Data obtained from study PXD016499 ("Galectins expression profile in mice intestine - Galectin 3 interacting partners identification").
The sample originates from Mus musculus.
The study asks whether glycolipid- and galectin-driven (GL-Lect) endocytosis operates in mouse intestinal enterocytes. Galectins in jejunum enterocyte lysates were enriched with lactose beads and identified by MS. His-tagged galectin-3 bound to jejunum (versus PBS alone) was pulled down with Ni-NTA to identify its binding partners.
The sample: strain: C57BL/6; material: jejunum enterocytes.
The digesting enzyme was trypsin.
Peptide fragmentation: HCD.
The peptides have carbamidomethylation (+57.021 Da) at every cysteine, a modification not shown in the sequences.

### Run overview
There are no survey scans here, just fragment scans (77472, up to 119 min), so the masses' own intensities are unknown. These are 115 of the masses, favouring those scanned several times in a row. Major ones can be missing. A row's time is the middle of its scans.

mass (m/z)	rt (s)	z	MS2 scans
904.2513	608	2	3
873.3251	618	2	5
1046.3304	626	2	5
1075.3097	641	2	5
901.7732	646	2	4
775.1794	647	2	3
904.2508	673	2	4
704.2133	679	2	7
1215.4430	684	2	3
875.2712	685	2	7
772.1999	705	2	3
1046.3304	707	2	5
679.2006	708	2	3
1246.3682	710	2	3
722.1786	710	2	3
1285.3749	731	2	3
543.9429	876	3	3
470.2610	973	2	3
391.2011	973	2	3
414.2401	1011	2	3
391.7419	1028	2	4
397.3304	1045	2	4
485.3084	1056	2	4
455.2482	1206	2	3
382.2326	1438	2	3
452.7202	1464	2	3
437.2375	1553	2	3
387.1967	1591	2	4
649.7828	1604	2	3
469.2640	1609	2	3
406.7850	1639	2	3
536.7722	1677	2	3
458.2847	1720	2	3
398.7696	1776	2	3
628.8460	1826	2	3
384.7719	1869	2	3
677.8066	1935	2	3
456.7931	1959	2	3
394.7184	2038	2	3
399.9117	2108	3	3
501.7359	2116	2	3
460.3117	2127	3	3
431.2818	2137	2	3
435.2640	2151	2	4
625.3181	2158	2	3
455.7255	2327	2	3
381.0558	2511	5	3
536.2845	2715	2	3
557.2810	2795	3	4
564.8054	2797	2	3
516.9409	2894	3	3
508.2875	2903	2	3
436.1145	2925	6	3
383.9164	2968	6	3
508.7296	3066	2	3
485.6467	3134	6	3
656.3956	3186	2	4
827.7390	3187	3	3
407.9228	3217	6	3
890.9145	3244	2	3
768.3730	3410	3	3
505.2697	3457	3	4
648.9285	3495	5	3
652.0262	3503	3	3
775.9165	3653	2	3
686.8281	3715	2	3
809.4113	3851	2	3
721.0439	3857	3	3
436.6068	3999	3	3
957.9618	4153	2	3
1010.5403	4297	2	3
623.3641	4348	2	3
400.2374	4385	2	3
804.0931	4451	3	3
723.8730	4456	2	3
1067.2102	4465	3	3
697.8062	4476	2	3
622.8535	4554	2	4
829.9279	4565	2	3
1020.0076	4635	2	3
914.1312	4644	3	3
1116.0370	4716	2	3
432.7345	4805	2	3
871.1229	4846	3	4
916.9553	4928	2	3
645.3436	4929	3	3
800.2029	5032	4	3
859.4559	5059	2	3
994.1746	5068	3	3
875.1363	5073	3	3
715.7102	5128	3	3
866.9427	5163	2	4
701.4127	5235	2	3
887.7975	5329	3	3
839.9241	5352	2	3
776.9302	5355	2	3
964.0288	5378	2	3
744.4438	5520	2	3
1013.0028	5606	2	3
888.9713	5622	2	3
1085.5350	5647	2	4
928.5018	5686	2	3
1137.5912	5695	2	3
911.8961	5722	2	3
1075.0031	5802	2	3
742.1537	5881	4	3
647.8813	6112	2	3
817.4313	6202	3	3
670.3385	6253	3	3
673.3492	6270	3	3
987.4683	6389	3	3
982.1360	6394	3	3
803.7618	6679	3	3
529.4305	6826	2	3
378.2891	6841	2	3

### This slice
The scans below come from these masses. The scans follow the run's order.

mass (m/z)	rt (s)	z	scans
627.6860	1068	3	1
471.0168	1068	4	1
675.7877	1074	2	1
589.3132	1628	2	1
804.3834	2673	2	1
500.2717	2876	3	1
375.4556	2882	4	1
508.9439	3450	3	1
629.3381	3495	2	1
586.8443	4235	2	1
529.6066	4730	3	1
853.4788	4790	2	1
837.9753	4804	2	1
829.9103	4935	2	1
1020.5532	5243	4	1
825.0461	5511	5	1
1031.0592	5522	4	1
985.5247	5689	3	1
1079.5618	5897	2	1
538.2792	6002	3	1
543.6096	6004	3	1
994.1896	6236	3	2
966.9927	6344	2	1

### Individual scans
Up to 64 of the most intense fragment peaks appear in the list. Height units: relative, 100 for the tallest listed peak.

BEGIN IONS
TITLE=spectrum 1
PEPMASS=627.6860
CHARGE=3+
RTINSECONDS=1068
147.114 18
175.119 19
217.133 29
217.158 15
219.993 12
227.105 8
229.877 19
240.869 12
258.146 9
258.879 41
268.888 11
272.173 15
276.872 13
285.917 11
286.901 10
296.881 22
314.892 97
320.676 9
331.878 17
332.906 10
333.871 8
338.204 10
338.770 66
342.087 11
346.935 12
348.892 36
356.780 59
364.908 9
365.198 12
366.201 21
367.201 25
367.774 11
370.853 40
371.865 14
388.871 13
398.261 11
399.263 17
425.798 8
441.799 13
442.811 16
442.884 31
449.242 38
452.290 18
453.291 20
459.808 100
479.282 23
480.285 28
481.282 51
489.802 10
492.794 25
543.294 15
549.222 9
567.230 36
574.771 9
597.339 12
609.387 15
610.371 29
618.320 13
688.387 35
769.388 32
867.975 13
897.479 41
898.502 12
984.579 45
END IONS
Assignments: 147.11 is y1+ +K, 688.39 is y6+, 984.58 is y9+ +PAK, 492.79 is y9++, 543.29 is b4+, 320.68 is b5++ +P, 769.39 is b6+ +E, 897.48 is b7+ +K, 449.24 is b7++, 597.34 is b10++ +PAK, 867.98 is b15++, 258.15 is y2-H2O+
Putative IDs:
1) REKEPEKPAKPLTTEK - 90%

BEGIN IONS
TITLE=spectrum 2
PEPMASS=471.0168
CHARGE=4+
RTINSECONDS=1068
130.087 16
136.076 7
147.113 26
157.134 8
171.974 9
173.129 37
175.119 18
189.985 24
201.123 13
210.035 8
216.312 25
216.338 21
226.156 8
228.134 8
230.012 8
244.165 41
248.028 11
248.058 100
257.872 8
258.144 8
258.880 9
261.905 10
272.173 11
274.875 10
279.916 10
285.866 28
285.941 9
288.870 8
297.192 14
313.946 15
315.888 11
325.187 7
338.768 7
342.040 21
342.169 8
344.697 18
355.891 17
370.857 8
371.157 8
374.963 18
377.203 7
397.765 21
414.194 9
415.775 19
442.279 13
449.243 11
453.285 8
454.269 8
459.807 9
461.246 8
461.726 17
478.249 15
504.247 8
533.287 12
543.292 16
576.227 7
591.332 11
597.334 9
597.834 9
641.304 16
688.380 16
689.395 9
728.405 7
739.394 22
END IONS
Same neutral mass as scan 1, in a different charge state and at about the same time. The peaks in common include scan 1's b4+, b7++, b10++, y1+ and y6+.
Assignments: 147.11 is y1+ +K, 377.20 is y3+ +TE, 478.25 is y4+ +T, 591.33 is y5+ +L, 688.38 is y6+ +P, 344.70 is y6++, 543.29 is b4+, 449.24 is b7++ +PEK, 533.29 is b9++ +PA, 597.33 is b10++ +K, 130.09 is y1-NH3+, 258.14 is y2-H2O+, 597.83 is b10++ 13C
Putative IDs:
1) REKEPEKPAKPLTTEK - 99%

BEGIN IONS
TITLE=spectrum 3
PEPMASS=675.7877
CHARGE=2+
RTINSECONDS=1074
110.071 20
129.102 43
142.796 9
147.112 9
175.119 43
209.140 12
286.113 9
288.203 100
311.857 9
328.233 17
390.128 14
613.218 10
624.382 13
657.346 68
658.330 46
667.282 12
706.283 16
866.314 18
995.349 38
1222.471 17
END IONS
Assignments: 175.12 is y1+ +R, 706.28 is y5+, 866.31 is y6+ +C, 995.35 is y7+ +E, 1222.47 is y10+ +GAV, 667.28 is prec-NH3++
Putative IDs:
1) KGAVECCPNCR - 95%

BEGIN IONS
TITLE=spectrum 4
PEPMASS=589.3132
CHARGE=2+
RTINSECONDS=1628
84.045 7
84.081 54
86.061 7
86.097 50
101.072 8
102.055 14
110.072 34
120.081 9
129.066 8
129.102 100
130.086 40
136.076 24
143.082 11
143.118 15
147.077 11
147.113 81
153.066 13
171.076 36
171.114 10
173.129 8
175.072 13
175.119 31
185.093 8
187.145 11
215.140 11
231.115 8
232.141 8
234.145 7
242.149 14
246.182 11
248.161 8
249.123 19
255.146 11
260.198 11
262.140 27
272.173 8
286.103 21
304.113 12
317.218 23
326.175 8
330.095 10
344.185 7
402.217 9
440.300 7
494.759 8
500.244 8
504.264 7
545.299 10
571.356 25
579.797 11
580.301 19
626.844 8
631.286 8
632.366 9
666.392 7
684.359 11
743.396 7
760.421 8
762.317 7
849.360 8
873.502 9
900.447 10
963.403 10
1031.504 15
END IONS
Assignments: 147.11 is y1+ +K, 262.14 is y2+ +D, 504.26 is y8++, 171.11 is b2+ +AV, 440.30 is b4+ +LR, 666.39 is b6+ +PE, 1031.50 is b9+ +YSD, 129.10 is y1-H2O+, 130.09 is y1-NH3+, 143.12 is a2+, 580.30 is prec-H2O++, 84.05 is imm(E-H2O), 84.08 is imm(K-NH3), 86.10 is imm(L/I), 102.06 is imm(E), 136.08 is imm(Y)
Putative IDs:
1) AVLRPEYSDK - 85%
2) other - 15%
Likely co-fragmented peptide: SSELQKELDK [z=2] - 175.07 is b2+, 304.11 is b3+, 632.37 is y5+, 760.42 is y6+, 873.50 is y7+

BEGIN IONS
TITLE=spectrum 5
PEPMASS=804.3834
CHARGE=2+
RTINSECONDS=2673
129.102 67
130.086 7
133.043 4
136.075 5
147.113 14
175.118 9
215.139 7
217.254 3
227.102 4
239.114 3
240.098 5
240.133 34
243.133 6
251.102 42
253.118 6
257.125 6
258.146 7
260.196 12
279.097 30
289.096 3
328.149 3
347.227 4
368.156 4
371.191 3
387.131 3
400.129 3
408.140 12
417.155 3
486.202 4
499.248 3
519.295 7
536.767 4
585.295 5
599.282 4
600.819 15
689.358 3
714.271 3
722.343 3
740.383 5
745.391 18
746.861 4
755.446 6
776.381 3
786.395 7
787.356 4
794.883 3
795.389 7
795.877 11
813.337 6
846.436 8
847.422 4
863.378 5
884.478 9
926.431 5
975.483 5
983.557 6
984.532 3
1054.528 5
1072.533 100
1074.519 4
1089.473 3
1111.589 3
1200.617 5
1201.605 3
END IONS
Assignments: 147.11 is y1+ +K, 260.20 is y2+ +L, 519.30 is y4+ +CV, 745.39 is y6+ +PE, 846.44 is y7+ +T, 975.48 is y8+ +E, 1072.53 is y9+ +P, 536.77 is y9++, 1200.62 is y10+ +K, 600.82 is y10++, 279.10 is b2+ +DY, 408.14 is b3+ +E, 863.38 is b7+, 1089.47 is b9+ +PE, 129.10 is y1-H2O+, 130.09 is y1-NH3+, 1054.53 is y9-H2O+, 251.10 is a2+, 795.88 is prec-NH3++, 227.10 is int. PE, 240.13 is int. EK-H2O, 258.15 is int. EK, 328.15 is int. PET, 387.13 is int. PEC, 486.20 is int. PECV, 599.28 is int. PECVL, 714.27 is int. PETPEC, 133.04 is imm(C(cam)), 136.08 is imm(Y)
Putative IDs:
1) DYEKPETPECVLK - 99%

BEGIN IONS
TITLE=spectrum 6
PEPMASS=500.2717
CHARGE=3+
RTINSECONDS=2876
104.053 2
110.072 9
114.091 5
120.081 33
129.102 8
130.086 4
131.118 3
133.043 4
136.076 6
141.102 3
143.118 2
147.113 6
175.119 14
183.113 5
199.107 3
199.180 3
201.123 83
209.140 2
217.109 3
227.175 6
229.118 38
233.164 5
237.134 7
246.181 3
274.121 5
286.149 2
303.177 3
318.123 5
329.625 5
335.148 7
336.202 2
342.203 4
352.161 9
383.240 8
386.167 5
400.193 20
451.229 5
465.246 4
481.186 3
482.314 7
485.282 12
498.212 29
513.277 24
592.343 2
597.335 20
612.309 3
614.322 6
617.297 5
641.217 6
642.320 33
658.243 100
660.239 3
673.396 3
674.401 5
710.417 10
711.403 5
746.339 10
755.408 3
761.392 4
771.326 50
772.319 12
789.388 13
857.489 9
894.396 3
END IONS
Assignments: 147.11 is y1+ +K, 246.18 is y2+ +V, 383.24 is y3+ +H, 597.34 is y5+ +DV, 710.42 is y6+ +I, 857.49 is y7+ +F, 286.15 is b2+ +RE, 400.19 is b3+ +N, 513.28 is b4+ +L, 642.32 is b5+ +E, 789.39 is b6+ +F, 129.10 is y1-H2O+, 130.09 is y1-NH3+, 485.28 is a4+, 614.32 is a5+, 761.39 is a6+, 336.20 is int. VHV, 352.16 is int. DVH, 451.23 is int. DVHV, 465.25 is int. IDVH, 110.07 is imm(H), 120.08 is imm(F)
Putative IDs:
1) RENLEFIDVHVK - 99%
Likely co-fragmented peptide: DLICYCR [z=2] - 175.12 is y1+, 229.12 is b2+, 335.15 is y2+, 342.20 is b3+, 498.21 is y3+, 658.24 is y4+, 771.33 is y5+

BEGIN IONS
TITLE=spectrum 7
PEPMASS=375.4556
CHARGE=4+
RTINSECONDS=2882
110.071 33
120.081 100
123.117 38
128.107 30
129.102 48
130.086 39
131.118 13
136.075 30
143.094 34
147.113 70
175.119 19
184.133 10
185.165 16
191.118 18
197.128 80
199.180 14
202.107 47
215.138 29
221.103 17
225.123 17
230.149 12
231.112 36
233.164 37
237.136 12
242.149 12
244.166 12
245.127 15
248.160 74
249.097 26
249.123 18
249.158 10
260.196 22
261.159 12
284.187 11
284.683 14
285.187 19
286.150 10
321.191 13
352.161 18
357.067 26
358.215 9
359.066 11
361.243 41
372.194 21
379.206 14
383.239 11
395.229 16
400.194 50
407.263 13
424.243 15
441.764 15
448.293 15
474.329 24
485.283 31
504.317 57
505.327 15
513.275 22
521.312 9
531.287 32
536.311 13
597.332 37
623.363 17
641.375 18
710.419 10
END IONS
The same neutral mass as scan 6, at another charge and at about the same time. Shared peaks include scan 6's b2+, b3+, b4+, y1+, y3+, y5+ and y6+.
Assignments: 147.11 is y1+ +K, 383.24 is y3+ +HV, 597.33 is y5+ +DV, 710.42 is y6+ +I, 286.15 is b2+ +RE, 400.19 is b3+ +N, 513.28 is b4+ +L, 129.10 is y1-H2O+, 130.09 is y1-NH3+, 372.19 is a3+, 485.28 is a4+, 352.16 is int. DVH, 110.07 is imm(H), 120.08 is imm(F)
Putative IDs:
1) RENLEFIDVHVK - 99%

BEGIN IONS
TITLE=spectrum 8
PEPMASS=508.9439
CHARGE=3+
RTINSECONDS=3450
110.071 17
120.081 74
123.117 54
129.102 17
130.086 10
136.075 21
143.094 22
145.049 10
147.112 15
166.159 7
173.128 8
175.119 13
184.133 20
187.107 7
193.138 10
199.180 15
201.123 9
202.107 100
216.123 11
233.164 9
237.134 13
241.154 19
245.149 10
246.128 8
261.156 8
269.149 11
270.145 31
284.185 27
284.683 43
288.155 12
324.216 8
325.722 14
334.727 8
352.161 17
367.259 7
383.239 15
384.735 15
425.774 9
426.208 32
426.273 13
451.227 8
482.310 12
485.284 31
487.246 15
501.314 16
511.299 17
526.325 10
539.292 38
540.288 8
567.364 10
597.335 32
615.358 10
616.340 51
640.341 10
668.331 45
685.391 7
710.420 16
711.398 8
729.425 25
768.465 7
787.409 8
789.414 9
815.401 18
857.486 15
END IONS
Compared with scan 7, this peptide measures about 26.02 Da heavier. The peaks in common include that scan's y1+, y3+, y5+ and y6+. Shifted by that mass: scan 7's b3+ to 426.21, b4+ to 539.29.
Assignments: 147.11 is y1+ +K, 383.24 is y3+ +HV, 482.31 is y4+ +V, 597.34 is y5+ +D, 710.42 is y6+ +I, 857.49 is y7+ +F, 426.21 is b3+ +[Delta:H(2)C(2)]-REN, 539.29 is b4+ +L, 668.33 is b5+ +E, 815.40 is b6+ +F, 129.10 is y1-H2O+, 130.09 is y1-NH3+, 511.30 is a4+, 640.34 is a5+, 787.41 is a6+, 352.16 is int. DVH, 451.23 is int. DVHV, 110.07 is imm(H), 120.08 is imm(F)
Putative IDs:
1) [Delta:H(2)C(2)]-RENLEFIDVHVK - 80%
2) other - 20%

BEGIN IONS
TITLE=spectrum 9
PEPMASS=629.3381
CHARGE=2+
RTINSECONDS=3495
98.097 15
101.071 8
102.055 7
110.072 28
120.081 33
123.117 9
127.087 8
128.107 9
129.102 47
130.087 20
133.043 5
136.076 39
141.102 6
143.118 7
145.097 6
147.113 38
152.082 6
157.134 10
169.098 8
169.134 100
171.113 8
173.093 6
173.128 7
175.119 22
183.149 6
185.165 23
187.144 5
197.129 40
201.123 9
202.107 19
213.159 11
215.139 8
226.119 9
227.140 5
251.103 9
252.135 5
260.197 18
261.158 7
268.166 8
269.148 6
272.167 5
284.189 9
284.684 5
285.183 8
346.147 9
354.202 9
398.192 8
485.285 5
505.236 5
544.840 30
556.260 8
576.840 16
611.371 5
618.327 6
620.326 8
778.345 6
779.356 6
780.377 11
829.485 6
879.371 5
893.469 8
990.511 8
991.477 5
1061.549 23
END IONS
Assignments: 147.11 is y1+ +K, 260.20 is y2+ +L, 990.51 is y10+, 1061.55 is y11+ +A, 197.13 is b2+ +[Delta:H(2)C(2)]-AV, 268.17 is b3+ +A, 129.10 is y1-H2O+, 130.09 is y1-NH3+, 169.13 is a2+, 102.06 is imm(E)
Putative IDs:
1) [Delta:H(2)C(2)]-AVAGDASESALLK - 35%
2) other - 65%

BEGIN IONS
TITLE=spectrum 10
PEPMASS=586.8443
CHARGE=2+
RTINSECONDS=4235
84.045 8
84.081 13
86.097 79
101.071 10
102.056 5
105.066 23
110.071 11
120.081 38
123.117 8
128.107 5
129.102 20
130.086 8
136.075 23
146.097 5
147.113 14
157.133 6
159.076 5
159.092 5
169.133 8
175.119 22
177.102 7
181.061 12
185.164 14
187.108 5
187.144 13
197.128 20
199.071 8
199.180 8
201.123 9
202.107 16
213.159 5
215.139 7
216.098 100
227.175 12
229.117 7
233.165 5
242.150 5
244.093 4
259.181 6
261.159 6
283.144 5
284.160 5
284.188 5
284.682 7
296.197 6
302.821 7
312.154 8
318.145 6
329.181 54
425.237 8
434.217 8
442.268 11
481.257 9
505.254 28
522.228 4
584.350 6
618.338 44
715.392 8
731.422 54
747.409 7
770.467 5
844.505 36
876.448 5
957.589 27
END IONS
Assignments: 175.12 is y1+ +R, 434.22 is y3+ +CV, 505.25 is y4+ +A, 618.34 is y5+ +L, 731.42 is y6+ +L, 844.51 is y7+ +L, 957.59 is y8+ +L, 216.10 is b2+ +SQ, 329.18 is b3+ +L, 442.27 is b4+ +L, 199.07 is b2-NH3+, 312.15 is b3-NH3+, 425.24 is b4-NH3+, 199.18 is int. LL-CO, 227.18 is int. LL, 242.15 is int. QL, 84.05 is imm(Q-NH3), 86.10 is imm(L/I), 101.07 is imm(Q)
Putative IDs:
1) SQLLLLACVR - 99%

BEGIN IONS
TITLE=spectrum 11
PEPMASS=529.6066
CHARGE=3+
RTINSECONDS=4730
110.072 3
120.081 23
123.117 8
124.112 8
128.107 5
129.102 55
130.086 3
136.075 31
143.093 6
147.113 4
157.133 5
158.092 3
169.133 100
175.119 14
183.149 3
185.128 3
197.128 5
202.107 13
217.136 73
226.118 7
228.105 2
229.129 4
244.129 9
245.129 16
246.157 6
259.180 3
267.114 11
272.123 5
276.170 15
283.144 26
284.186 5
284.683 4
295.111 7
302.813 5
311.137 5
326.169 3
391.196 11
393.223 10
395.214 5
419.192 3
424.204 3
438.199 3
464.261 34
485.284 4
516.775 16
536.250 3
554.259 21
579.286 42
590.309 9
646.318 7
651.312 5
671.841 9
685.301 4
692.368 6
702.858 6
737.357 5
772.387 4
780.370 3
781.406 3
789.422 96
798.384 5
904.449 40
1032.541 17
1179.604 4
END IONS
Assignments: 175.12 is y1+ +R, 246.16 is y2+ +A, 393.22 is y3+ +F, 464.26 is y4+ +A, 579.29 is y5+ +D, 692.37 is y6+ +L, 789.42 is y7+ +P, 395.21 is y7++, 904.45 is y8+ +D, 1032.54 is y9+ +K, 516.78 is y9++, 1179.60 is y10+ +F, 590.31 is y10++, 671.84 is y11++ +Y, 737.36 is y12++ +M, 245.13 is b2+ +LM, 798.38 is b6+, 158.09 is y1-NH3+, 229.13 is y2-NH3+, 772.39 is y7-NH3+, 780.37 is b6-H2O+, 217.14 is a2+, 244.13 is int. KD, 267.11 is int. MY-CO, 276.17 is int. FK, 283.14 is int. YF-CO, 295.11 is int. MY, 311.14 is int. YF, 326.17 is int. DPL, 391.20 is int. FKD, 554.26 is int. YFKD, 120.08 is imm(F), 136.08 is imm(Y)
Putative IDs:
1) LMYFKDPLDAFAR - 99%

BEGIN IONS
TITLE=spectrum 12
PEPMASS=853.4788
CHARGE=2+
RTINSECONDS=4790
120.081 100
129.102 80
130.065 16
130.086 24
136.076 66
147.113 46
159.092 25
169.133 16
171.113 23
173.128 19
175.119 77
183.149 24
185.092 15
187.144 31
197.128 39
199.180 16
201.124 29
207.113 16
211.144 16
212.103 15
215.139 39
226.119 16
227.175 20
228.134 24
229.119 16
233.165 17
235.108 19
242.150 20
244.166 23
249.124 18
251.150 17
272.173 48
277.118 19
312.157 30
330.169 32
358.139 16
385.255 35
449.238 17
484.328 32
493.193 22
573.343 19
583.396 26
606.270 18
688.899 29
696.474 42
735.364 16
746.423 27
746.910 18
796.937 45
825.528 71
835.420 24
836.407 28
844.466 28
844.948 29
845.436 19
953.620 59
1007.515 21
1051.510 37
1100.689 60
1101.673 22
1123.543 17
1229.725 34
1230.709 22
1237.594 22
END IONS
Assignments: 175.12 is y1+ +R, 272.17 is y2+ +P, 385.26 is y3+ +L, 484.33 is y4+ +V, 583.40 is y5+ +V, 696.47 is y6+ +L, 825.53 is y7+ +E, 953.62 is y8+ +K, 1100.69 is y9+ +F, 1229.73 is y10+ +E, 688.90 is y11++ +F, 746.42 is y12++ +D, 796.94 is y13++ +T, 215.14 is b2+ +IT, 330.17 is b3+ +D, 606.27 is b5+ +FE, 197.13 is b2-H2O+, 312.16 is b3-H2O+, 187.14 is a2+, 844.47 is prec-H2O++, 183.15 is int. LP-CO, 211.14 is int. LP, 249.12 is int. FE-CO, 277.12 is int. FE, 493.19 is int. TDFE, 120.08 is imm(F)
Putative IDs:
1) ITDFEFKELVVLPR - 99%

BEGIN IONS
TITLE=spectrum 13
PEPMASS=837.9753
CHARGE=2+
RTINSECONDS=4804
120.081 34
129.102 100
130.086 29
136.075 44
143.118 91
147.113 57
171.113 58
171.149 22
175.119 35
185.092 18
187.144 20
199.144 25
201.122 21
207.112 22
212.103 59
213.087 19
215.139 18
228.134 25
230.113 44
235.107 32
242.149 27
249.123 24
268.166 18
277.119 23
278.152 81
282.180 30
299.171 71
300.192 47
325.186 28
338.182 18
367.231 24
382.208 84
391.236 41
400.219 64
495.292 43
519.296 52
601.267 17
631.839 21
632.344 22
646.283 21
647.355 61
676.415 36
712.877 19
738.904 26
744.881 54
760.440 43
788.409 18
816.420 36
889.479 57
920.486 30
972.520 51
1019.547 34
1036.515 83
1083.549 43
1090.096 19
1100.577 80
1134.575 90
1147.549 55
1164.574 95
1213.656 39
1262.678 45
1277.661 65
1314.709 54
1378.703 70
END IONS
Assignments: 175.12 is y1+ +R, 676.42 is y6+, 920.49 is y8+ +ED, 1019.55 is y9+ +V, 1134.58 is y10+ +D, 1262.68 is y11+ +K, 631.84 is y11++, 738.90 is y13++ +TL, 199.14 is b2+ +VV, 300.19 is b3+ +T, 282.18 is b3-H2O+, 171.15 is a2+, 120.08 is imm(F), 632.34 is y11++ 13C
Putative IDs:
1) VVTLKDVEDGAFLLR - 99%

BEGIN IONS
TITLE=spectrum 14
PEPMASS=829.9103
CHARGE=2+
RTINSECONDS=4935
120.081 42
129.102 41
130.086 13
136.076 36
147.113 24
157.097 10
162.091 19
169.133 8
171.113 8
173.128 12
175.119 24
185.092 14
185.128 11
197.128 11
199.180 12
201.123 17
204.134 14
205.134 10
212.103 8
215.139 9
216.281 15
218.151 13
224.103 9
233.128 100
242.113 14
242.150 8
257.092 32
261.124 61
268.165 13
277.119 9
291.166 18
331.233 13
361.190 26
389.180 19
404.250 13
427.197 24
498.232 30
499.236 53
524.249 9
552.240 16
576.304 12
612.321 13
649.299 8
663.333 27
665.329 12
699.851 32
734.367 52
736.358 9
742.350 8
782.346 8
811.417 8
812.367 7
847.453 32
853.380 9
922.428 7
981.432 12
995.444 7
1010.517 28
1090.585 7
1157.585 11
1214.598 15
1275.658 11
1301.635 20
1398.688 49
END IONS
Assignments: 147.11 is y1+ +K, 204.13 is y2+ +G, 291.17 is y3+ +S, 404.25 is y4+ +I, 576.30 is y6+ +GD, 663.33 is y7+ +S, 734.37 is y8+ +A, 847.45 is y9+ +I, 1010.52 is y10+ +Y, 1157.59 is y11+ +F, 1214.60 is y12+ +G, 1301.64 is y13+ +S, 1398.69 is y14+ +P, 699.85 is y14++, 261.12 is b2+ +[Delta:H(2)C(2)]-YA, 649.30 is b6+, 812.37 is b7+ +Y, 129.10 is y1-H2O+, 130.09 is y1-NH3+, 427.20 is b4-H2O+, 162.09 is a1+, 233.13 is a2+, 157.10 is int. PS-CO, 173.13 is int. IS-CO, 185.09 is int. PS, 185.13 is int. IA, 201.12 is int. IS, 224.10 is int. PSG-H2O, 242.11 is int. PSG, 389.18 is int. PSGF, 665.33 is int. PSGFYI, 120.08 is imm(F), 136.08 is imm(Y)
Putative IDs:
1) [Delta:H(2)C(2)]-YAPSGFYIASGDISGK - 85%
2) other - 15%

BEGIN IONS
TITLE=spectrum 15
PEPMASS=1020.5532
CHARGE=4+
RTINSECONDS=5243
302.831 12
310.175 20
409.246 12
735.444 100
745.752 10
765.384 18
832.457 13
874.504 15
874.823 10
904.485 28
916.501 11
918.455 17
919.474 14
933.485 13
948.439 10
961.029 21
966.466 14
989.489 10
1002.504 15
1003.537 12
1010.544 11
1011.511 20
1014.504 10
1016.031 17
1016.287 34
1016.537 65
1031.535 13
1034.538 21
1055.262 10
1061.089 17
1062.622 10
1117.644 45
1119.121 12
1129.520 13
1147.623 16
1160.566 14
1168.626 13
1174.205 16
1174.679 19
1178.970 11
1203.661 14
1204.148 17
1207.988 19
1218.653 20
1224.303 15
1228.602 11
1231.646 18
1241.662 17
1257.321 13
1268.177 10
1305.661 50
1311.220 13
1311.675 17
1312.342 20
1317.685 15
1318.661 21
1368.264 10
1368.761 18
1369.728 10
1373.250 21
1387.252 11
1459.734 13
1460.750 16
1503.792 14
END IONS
Assignments: 310.18 is y2+ +YK, 409.25 is y3+ +V, 735.44 is y12++, 1117.64 is y19++, 1368.26 is y23++, 1317.69 is y36+++, 918.46 is b10+, 1031.54 is b11+ +L, 1160.57 is b12+ +E, 1459.73 is b15+ +ALD, 1305.66 is b25++, 1369.73 is b26++ +K, 1224.30 is b34+++, 1257.32 is b35+++ +V, 1311.68 is b36+++ +Y, 1014.50 is b11-NH3+, 1011.51 is b20-H2O++, 1003.54 is a11+, 1016.03 is prec-H2O++++, 1016.29 is prec-NH3++++, 1016.54 is prec-NH3++++ 13C, 1368.76 is y23++ 13C, 1460.75 is b15+ 13C
Putative IDs:
1) KDGSASGTTLLEALDCILPPTRPTDKPLRLPLQDVYK - 90%

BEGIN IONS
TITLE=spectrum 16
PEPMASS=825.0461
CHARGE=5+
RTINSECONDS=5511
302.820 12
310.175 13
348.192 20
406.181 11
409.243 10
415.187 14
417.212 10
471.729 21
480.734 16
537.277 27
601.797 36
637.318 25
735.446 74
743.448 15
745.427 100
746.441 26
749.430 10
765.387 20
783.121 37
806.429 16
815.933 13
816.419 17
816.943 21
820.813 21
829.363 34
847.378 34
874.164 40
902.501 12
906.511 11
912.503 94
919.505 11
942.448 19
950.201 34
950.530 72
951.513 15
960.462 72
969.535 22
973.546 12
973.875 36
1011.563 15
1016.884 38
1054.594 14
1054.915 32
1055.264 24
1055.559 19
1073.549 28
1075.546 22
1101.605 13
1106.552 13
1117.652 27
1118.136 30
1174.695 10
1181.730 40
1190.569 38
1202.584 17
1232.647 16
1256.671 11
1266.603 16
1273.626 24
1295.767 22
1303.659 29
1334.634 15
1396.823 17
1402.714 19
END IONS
Assignments: no assignments
Putative IDs: unidentified

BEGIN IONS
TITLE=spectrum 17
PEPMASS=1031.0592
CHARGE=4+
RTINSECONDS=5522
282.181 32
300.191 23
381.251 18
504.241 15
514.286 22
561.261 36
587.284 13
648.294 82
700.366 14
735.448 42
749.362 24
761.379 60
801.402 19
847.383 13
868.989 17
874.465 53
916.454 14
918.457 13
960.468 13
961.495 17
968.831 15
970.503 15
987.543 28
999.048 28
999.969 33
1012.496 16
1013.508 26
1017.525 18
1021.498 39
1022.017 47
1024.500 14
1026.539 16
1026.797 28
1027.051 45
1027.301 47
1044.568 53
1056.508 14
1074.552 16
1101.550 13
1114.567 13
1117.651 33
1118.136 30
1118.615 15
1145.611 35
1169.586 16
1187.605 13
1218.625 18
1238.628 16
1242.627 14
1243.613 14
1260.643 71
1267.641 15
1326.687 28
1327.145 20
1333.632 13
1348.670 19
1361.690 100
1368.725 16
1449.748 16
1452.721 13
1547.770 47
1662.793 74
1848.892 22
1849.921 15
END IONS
Assignments: no assignments
Putative IDs: no confident match

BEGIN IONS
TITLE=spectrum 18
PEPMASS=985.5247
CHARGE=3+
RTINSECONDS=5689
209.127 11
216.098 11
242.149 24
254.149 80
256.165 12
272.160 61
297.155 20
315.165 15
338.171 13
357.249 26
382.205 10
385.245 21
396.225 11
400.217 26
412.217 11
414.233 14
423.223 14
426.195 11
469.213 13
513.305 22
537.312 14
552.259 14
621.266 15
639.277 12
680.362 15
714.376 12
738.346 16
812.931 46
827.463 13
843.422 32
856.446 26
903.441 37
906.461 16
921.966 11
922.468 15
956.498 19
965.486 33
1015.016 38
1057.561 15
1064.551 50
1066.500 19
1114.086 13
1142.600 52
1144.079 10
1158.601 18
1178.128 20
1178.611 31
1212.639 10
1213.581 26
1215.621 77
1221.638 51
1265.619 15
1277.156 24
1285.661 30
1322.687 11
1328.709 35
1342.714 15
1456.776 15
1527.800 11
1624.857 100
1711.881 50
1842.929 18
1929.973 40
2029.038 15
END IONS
Assignments: 423.22 is y3+ +FEK, 552.26 is y4+ +E, 680.36 is y5+ +K, 843.42 is y6+ +Y, 956.50 is y7+ +I, 1057.56 is y8+ +T, 1158.60 is y9+ +T, 1215.62 is y10+ +G, 1328.71 is y11+ +L, 1456.78 is y12+ +Q, 1527.80 is y13+ +A, 1624.86 is y14+ +P, 812.93 is y14++, 1711.88 is y15+ +S, 856.45 is y15++, 1842.93 is y16+ +M, 921.97 is y16++, 1929.97 is y17+ +S, 965.49 is y17++, 2029.04 is y18+ +V, 1015.02 is y18++, 1064.55 is y19++ +V, 1114.09 is y20++ +V, 1142.60 is y21++ +G, 1178.13 is y22++ +A, 1221.64 is y23++ +S, 1285.66 is y24++ +Q, 272.16 is b3+ +ISA, 385.25 is b4+ +L, 513.31 is b5+ +Q, 827.46 is b9+, 1212.64 is y23-H2O++, 1277.16 is y24-NH3++, 254.15 is b3-H2O+, 357.25 is a4+, 216.10 is int. QS, 242.15 is int. LQ, 256.17 is int. GVV, 297.16 is int. PAQ, 315.17 is int. SAGV, 400.22 is int. SALQ, 922.47 is y16++ 13C
Putative IDs:
1) ISALQSAGVVVSMSPAQLGTTIYKEFEK - 99%

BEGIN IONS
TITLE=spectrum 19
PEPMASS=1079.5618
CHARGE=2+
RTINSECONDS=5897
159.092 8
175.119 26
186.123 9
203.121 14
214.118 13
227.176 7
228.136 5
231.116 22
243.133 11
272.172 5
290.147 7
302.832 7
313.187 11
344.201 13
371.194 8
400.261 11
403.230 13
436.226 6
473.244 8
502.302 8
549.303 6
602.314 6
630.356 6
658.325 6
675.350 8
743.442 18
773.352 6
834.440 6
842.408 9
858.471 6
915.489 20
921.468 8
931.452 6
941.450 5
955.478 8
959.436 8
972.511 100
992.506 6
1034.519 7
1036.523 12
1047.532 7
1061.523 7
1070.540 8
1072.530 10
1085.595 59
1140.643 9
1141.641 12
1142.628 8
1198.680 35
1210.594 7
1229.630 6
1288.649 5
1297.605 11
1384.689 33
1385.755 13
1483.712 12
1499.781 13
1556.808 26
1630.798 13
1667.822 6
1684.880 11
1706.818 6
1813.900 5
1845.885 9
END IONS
Assignments: no assignments
Putative IDs: none found
Part of the spectrum fits: NVVSQFVSSMSASADVLAMSK [z=2] - 214.12 is b2+, 313.19 is b3+, 436.23 is y4+, 549.30 is y5+, 675.35 is b6+, 834.44 is y8+, 921.47 is y9+, 992.51 is y10+, 1297.61 is y13+, 1483.71 is y15+

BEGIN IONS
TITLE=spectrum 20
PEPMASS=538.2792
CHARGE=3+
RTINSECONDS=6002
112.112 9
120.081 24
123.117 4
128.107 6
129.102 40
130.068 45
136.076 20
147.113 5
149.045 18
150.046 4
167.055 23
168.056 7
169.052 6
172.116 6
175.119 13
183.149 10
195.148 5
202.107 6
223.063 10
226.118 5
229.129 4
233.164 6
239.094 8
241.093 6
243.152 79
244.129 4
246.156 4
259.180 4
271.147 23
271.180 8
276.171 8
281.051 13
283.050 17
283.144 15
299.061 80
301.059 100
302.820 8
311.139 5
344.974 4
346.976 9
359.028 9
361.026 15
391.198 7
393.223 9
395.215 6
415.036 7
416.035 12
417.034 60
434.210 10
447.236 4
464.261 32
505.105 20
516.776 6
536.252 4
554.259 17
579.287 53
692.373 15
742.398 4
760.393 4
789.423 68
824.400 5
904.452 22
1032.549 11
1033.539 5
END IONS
Relative to scan 11, this peptide measures about 26.02 Da heavier. The peaks in common include scan 11's y4+, y5+, y6+, y7+, y7++, y8+, y9+ and y9++. Moved by the same mass: scan 11's b2+ to 271.15, b6+ to 824.40.
Assignments: 175.12 is y1+ +R, 246.16 is y2+ +A, 393.22 is y3+ +F, 464.26 is y4+ +A, 579.29 is y5+ +D, 692.37 is y6+ +L, 789.42 is y7+ +P, 395.22 is y7++, 904.45 is y8+ +D, 1032.55 is y9+ +K, 516.78 is y9++, 271.15 is b2+ +[Delta:H(2)C(2)]-LM, 434.21 is b3+ +Y, 824.40 is b6+ +FKD, 229.13 is y2-NH3+, 447.24 is y4-NH3+, 112.11 is a1+, 243.15 is a2+, 391.20 is int. FKD, 554.26 is int. YFKD, 120.08 is imm(F), 136.08 is imm(Y)
Putative IDs:
1) [Delta:H(2)C(2)]-LMYFKDPLDAFAR - 85%
2) other - 15%

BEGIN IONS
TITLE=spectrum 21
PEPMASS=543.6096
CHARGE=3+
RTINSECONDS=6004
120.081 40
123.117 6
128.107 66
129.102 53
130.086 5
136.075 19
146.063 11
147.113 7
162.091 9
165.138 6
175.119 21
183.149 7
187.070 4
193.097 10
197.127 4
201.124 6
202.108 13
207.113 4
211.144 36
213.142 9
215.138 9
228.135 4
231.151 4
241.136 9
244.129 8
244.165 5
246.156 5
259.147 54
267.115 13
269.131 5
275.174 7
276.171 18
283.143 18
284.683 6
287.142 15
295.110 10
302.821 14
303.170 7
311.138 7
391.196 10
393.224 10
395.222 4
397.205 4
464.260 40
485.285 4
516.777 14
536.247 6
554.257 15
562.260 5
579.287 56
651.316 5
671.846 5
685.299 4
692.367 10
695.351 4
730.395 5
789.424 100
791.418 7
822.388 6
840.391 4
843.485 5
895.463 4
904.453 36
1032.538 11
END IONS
Compared with scan 20, the neutral mass is about 15.99 Da heavier. The peaks in common include that scan's y3+, y4+, y5+, y6+, y7+, y8+, y9+ and y9++. Moved by the same mass: scan 20's b2+ to 287.14, b6+ to 840.39.
Assignments: 175.12 is y1+ +R, 246.16 is y2+ +A, 393.22 is y3+ +F, 464.26 is y4+ +A, 579.29 is y5+ +D, 692.37 is y6+ +L, 789.42 is y7+ +P, 904.45 is y8+ +D, 1032.54 is y9+ +K, 516.78 is y9++, 671.85 is y11++ +YF, 287.14 is b2+ +[Delta:H(2)C(2)]-LM[Oxidation], 840.39 is b6+, 562.26 is y5-NH3+, 269.13 is b2-H2O+, 822.39 is b6-H2O+, 259.15 is a2+, 183.15 is int. PL-CO, 187.07 is int. DA, 211.14 is int. PL, 244.13 is int. KD, 276.17 is int. FK, 283.14 is int. YF-CO, 311.14 is int. YF, 391.20 is int. FKD, 397.21 is int. PLDA, 554.26 is int. YFKD, 120.08 is imm(F), 136.08 is imm(Y)
Putative IDs:
1) [Delta:H(2)C(2)]-LM[Oxidation]YFKDPLDAFAR - 85%
2) other - 15%

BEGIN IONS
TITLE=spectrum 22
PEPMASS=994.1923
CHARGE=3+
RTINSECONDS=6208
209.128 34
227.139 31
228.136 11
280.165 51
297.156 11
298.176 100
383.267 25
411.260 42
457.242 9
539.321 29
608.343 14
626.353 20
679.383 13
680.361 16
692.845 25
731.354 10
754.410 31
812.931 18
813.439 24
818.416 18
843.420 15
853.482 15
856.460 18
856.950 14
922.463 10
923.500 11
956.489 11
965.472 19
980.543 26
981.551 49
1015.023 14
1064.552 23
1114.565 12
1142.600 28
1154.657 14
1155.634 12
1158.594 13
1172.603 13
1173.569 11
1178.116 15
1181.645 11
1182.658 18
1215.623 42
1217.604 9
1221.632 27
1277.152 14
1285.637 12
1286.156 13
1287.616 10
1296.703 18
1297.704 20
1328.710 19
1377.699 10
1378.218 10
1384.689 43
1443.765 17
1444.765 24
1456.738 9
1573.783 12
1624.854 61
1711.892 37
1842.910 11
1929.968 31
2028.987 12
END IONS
Relative to scan 18, this peptide measures about 26.00 Da heavier. The peaks in common include that scan's y16+, y17+, y17++, y18++, y19++, y21++, y22++ and y23++. Shifted by that mass: that scan's b5+ to 539.32, b9+ to 853.48.
Assignments: 680.36 is y5+, 843.42 is y6+ +Y, 1158.59 is y9+ +TTI, 1215.62 is y10+ +G, 1328.71 is y11+ +L, 1624.85 is y14+ +PAQ, 812.93 is y14++, 1711.89 is y15+ +S, 856.46 is y15++, 1842.91 is y16+ +M, 1929.97 is y17+ +S, 965.47 is y17++, 1015.02 is y18++ +V, 1064.55 is y19++ +V, 1142.60 is y21++ +GV, 1178.12 is y22++ +A, 1221.63 is y23++ +S, 227.14 is b2+ +[Delta:H(2)C(2)]-IS, 298.18 is b3+ +A, 411.26 is b4+ +L, 539.32 is b5+ +Q, 626.35 is b6+ +S, 754.41 is b8+ +AG, 853.48 is b9+ +V, 956.49 is y17-H2O++, 1277.15 is y24-NH3++, 209.13 is b2-H2O+, 280.17 is b3-H2O+, 608.34 is b6-H2O+, 679.38 is b7-H2O+, 383.27 is a4+, 228.14 is int. AGV, 297.16 is int. PAQ, 813.44 is y14++ 13C
Putative IDs:
1) [Delta:H(2)C(2)]-ISALQSAGVVVSMSPAQLGTTIYKEFEK - 90%

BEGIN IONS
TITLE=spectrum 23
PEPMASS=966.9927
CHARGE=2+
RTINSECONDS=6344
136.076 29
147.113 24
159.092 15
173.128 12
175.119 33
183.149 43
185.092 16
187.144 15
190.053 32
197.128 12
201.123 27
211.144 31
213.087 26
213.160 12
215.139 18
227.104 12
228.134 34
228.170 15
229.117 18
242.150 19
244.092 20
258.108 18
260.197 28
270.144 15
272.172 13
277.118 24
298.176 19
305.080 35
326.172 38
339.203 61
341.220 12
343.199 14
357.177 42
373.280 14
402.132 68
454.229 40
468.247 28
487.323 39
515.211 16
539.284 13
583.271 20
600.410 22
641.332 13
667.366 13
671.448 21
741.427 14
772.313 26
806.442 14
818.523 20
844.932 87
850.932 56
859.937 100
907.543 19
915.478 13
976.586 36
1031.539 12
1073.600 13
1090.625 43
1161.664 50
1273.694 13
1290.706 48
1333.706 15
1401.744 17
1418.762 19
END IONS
Assignments: 147.11 is y1+ +K, 260.20 is y2+ +L, 373.28 is y3+ +L, 487.32 is y4+ +N, 600.41 is y5+ +L, 671.45 is y6+ +A, 818.52 is y7+ +F, 976.59 is y9+ +GT, 1090.63 is y10+ +N, 1161.66 is y11+ +A, 1290.71 is y12+ +E, 1418.76 is y13+ +Q, 190.05 is b1+ +[Acetyl]-M[Oxidation], 305.08 is b2+ +D, 402.13 is b3+ +P, 515.21 is b4+ +L, 772.31 is b6+ +QE, 1073.60 is y10-NH3+, 1273.69 is y12-NH3+, 1401.74 is y13-NH3+, 806.44 is y15-NH3++, 326.17 is int. DPL, 339.20 is int. PLQ, 341.22 is int. LNL, 454.23 is int. DPLQ, 468.25 is int. PLQE, 539.28 is int. PLQEA
Putative IDs:
1) [Acetyl]-M[Oxidation]DPLQEANGTFALNLLK - 99%

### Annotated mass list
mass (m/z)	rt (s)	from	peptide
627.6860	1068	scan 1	REKEPEKPAKPLTTEK
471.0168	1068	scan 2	REKEPEKPAKPLTTEK
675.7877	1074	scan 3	KGAVECCPNCR
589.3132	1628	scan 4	AVLRPEYSDK
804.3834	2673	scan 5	DYEKPETPECVLK
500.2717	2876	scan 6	RENLEFIDVHVK
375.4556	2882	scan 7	RENLEFIDVHVK
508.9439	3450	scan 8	[Delta:H(2)C(2)]-RENLEFIDVHVK (uncertain)
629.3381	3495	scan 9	[Delta:H(2)C(2)]-AVAGDASESALLK (only a guess)
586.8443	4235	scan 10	SQLLLLACVR
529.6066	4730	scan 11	LMYFKDPLDAFAR
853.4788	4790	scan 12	ITDFEFKELVVLPR
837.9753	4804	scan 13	VVTLKDVEDGAFLLR
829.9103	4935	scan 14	[Delta:H(2)C(2)]-YAPSGFYIASGDISGK
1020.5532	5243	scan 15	KDGSASGTTLLEALDCILPPTRPTDKPLRLPLQDVYK
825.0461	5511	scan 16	unknown
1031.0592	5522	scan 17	unknown
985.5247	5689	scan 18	ISALQSAGVVVSMSPAQLGTTIYKEFEK
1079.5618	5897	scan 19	unknown
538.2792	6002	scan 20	[Delta:H(2)C(2)]-LMYFKDPLDAFAR
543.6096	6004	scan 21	[Delta:H(2)C(2)]-LM[Oxidation]YFKDPLDAFAR
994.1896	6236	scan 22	[Delta:H(2)C(2)]-ISALQSAGVVVSMSPAQLGTTIYKEFEK
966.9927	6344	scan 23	[Acetyl]-M[Oxidation]DPLQEANGTFALNLLK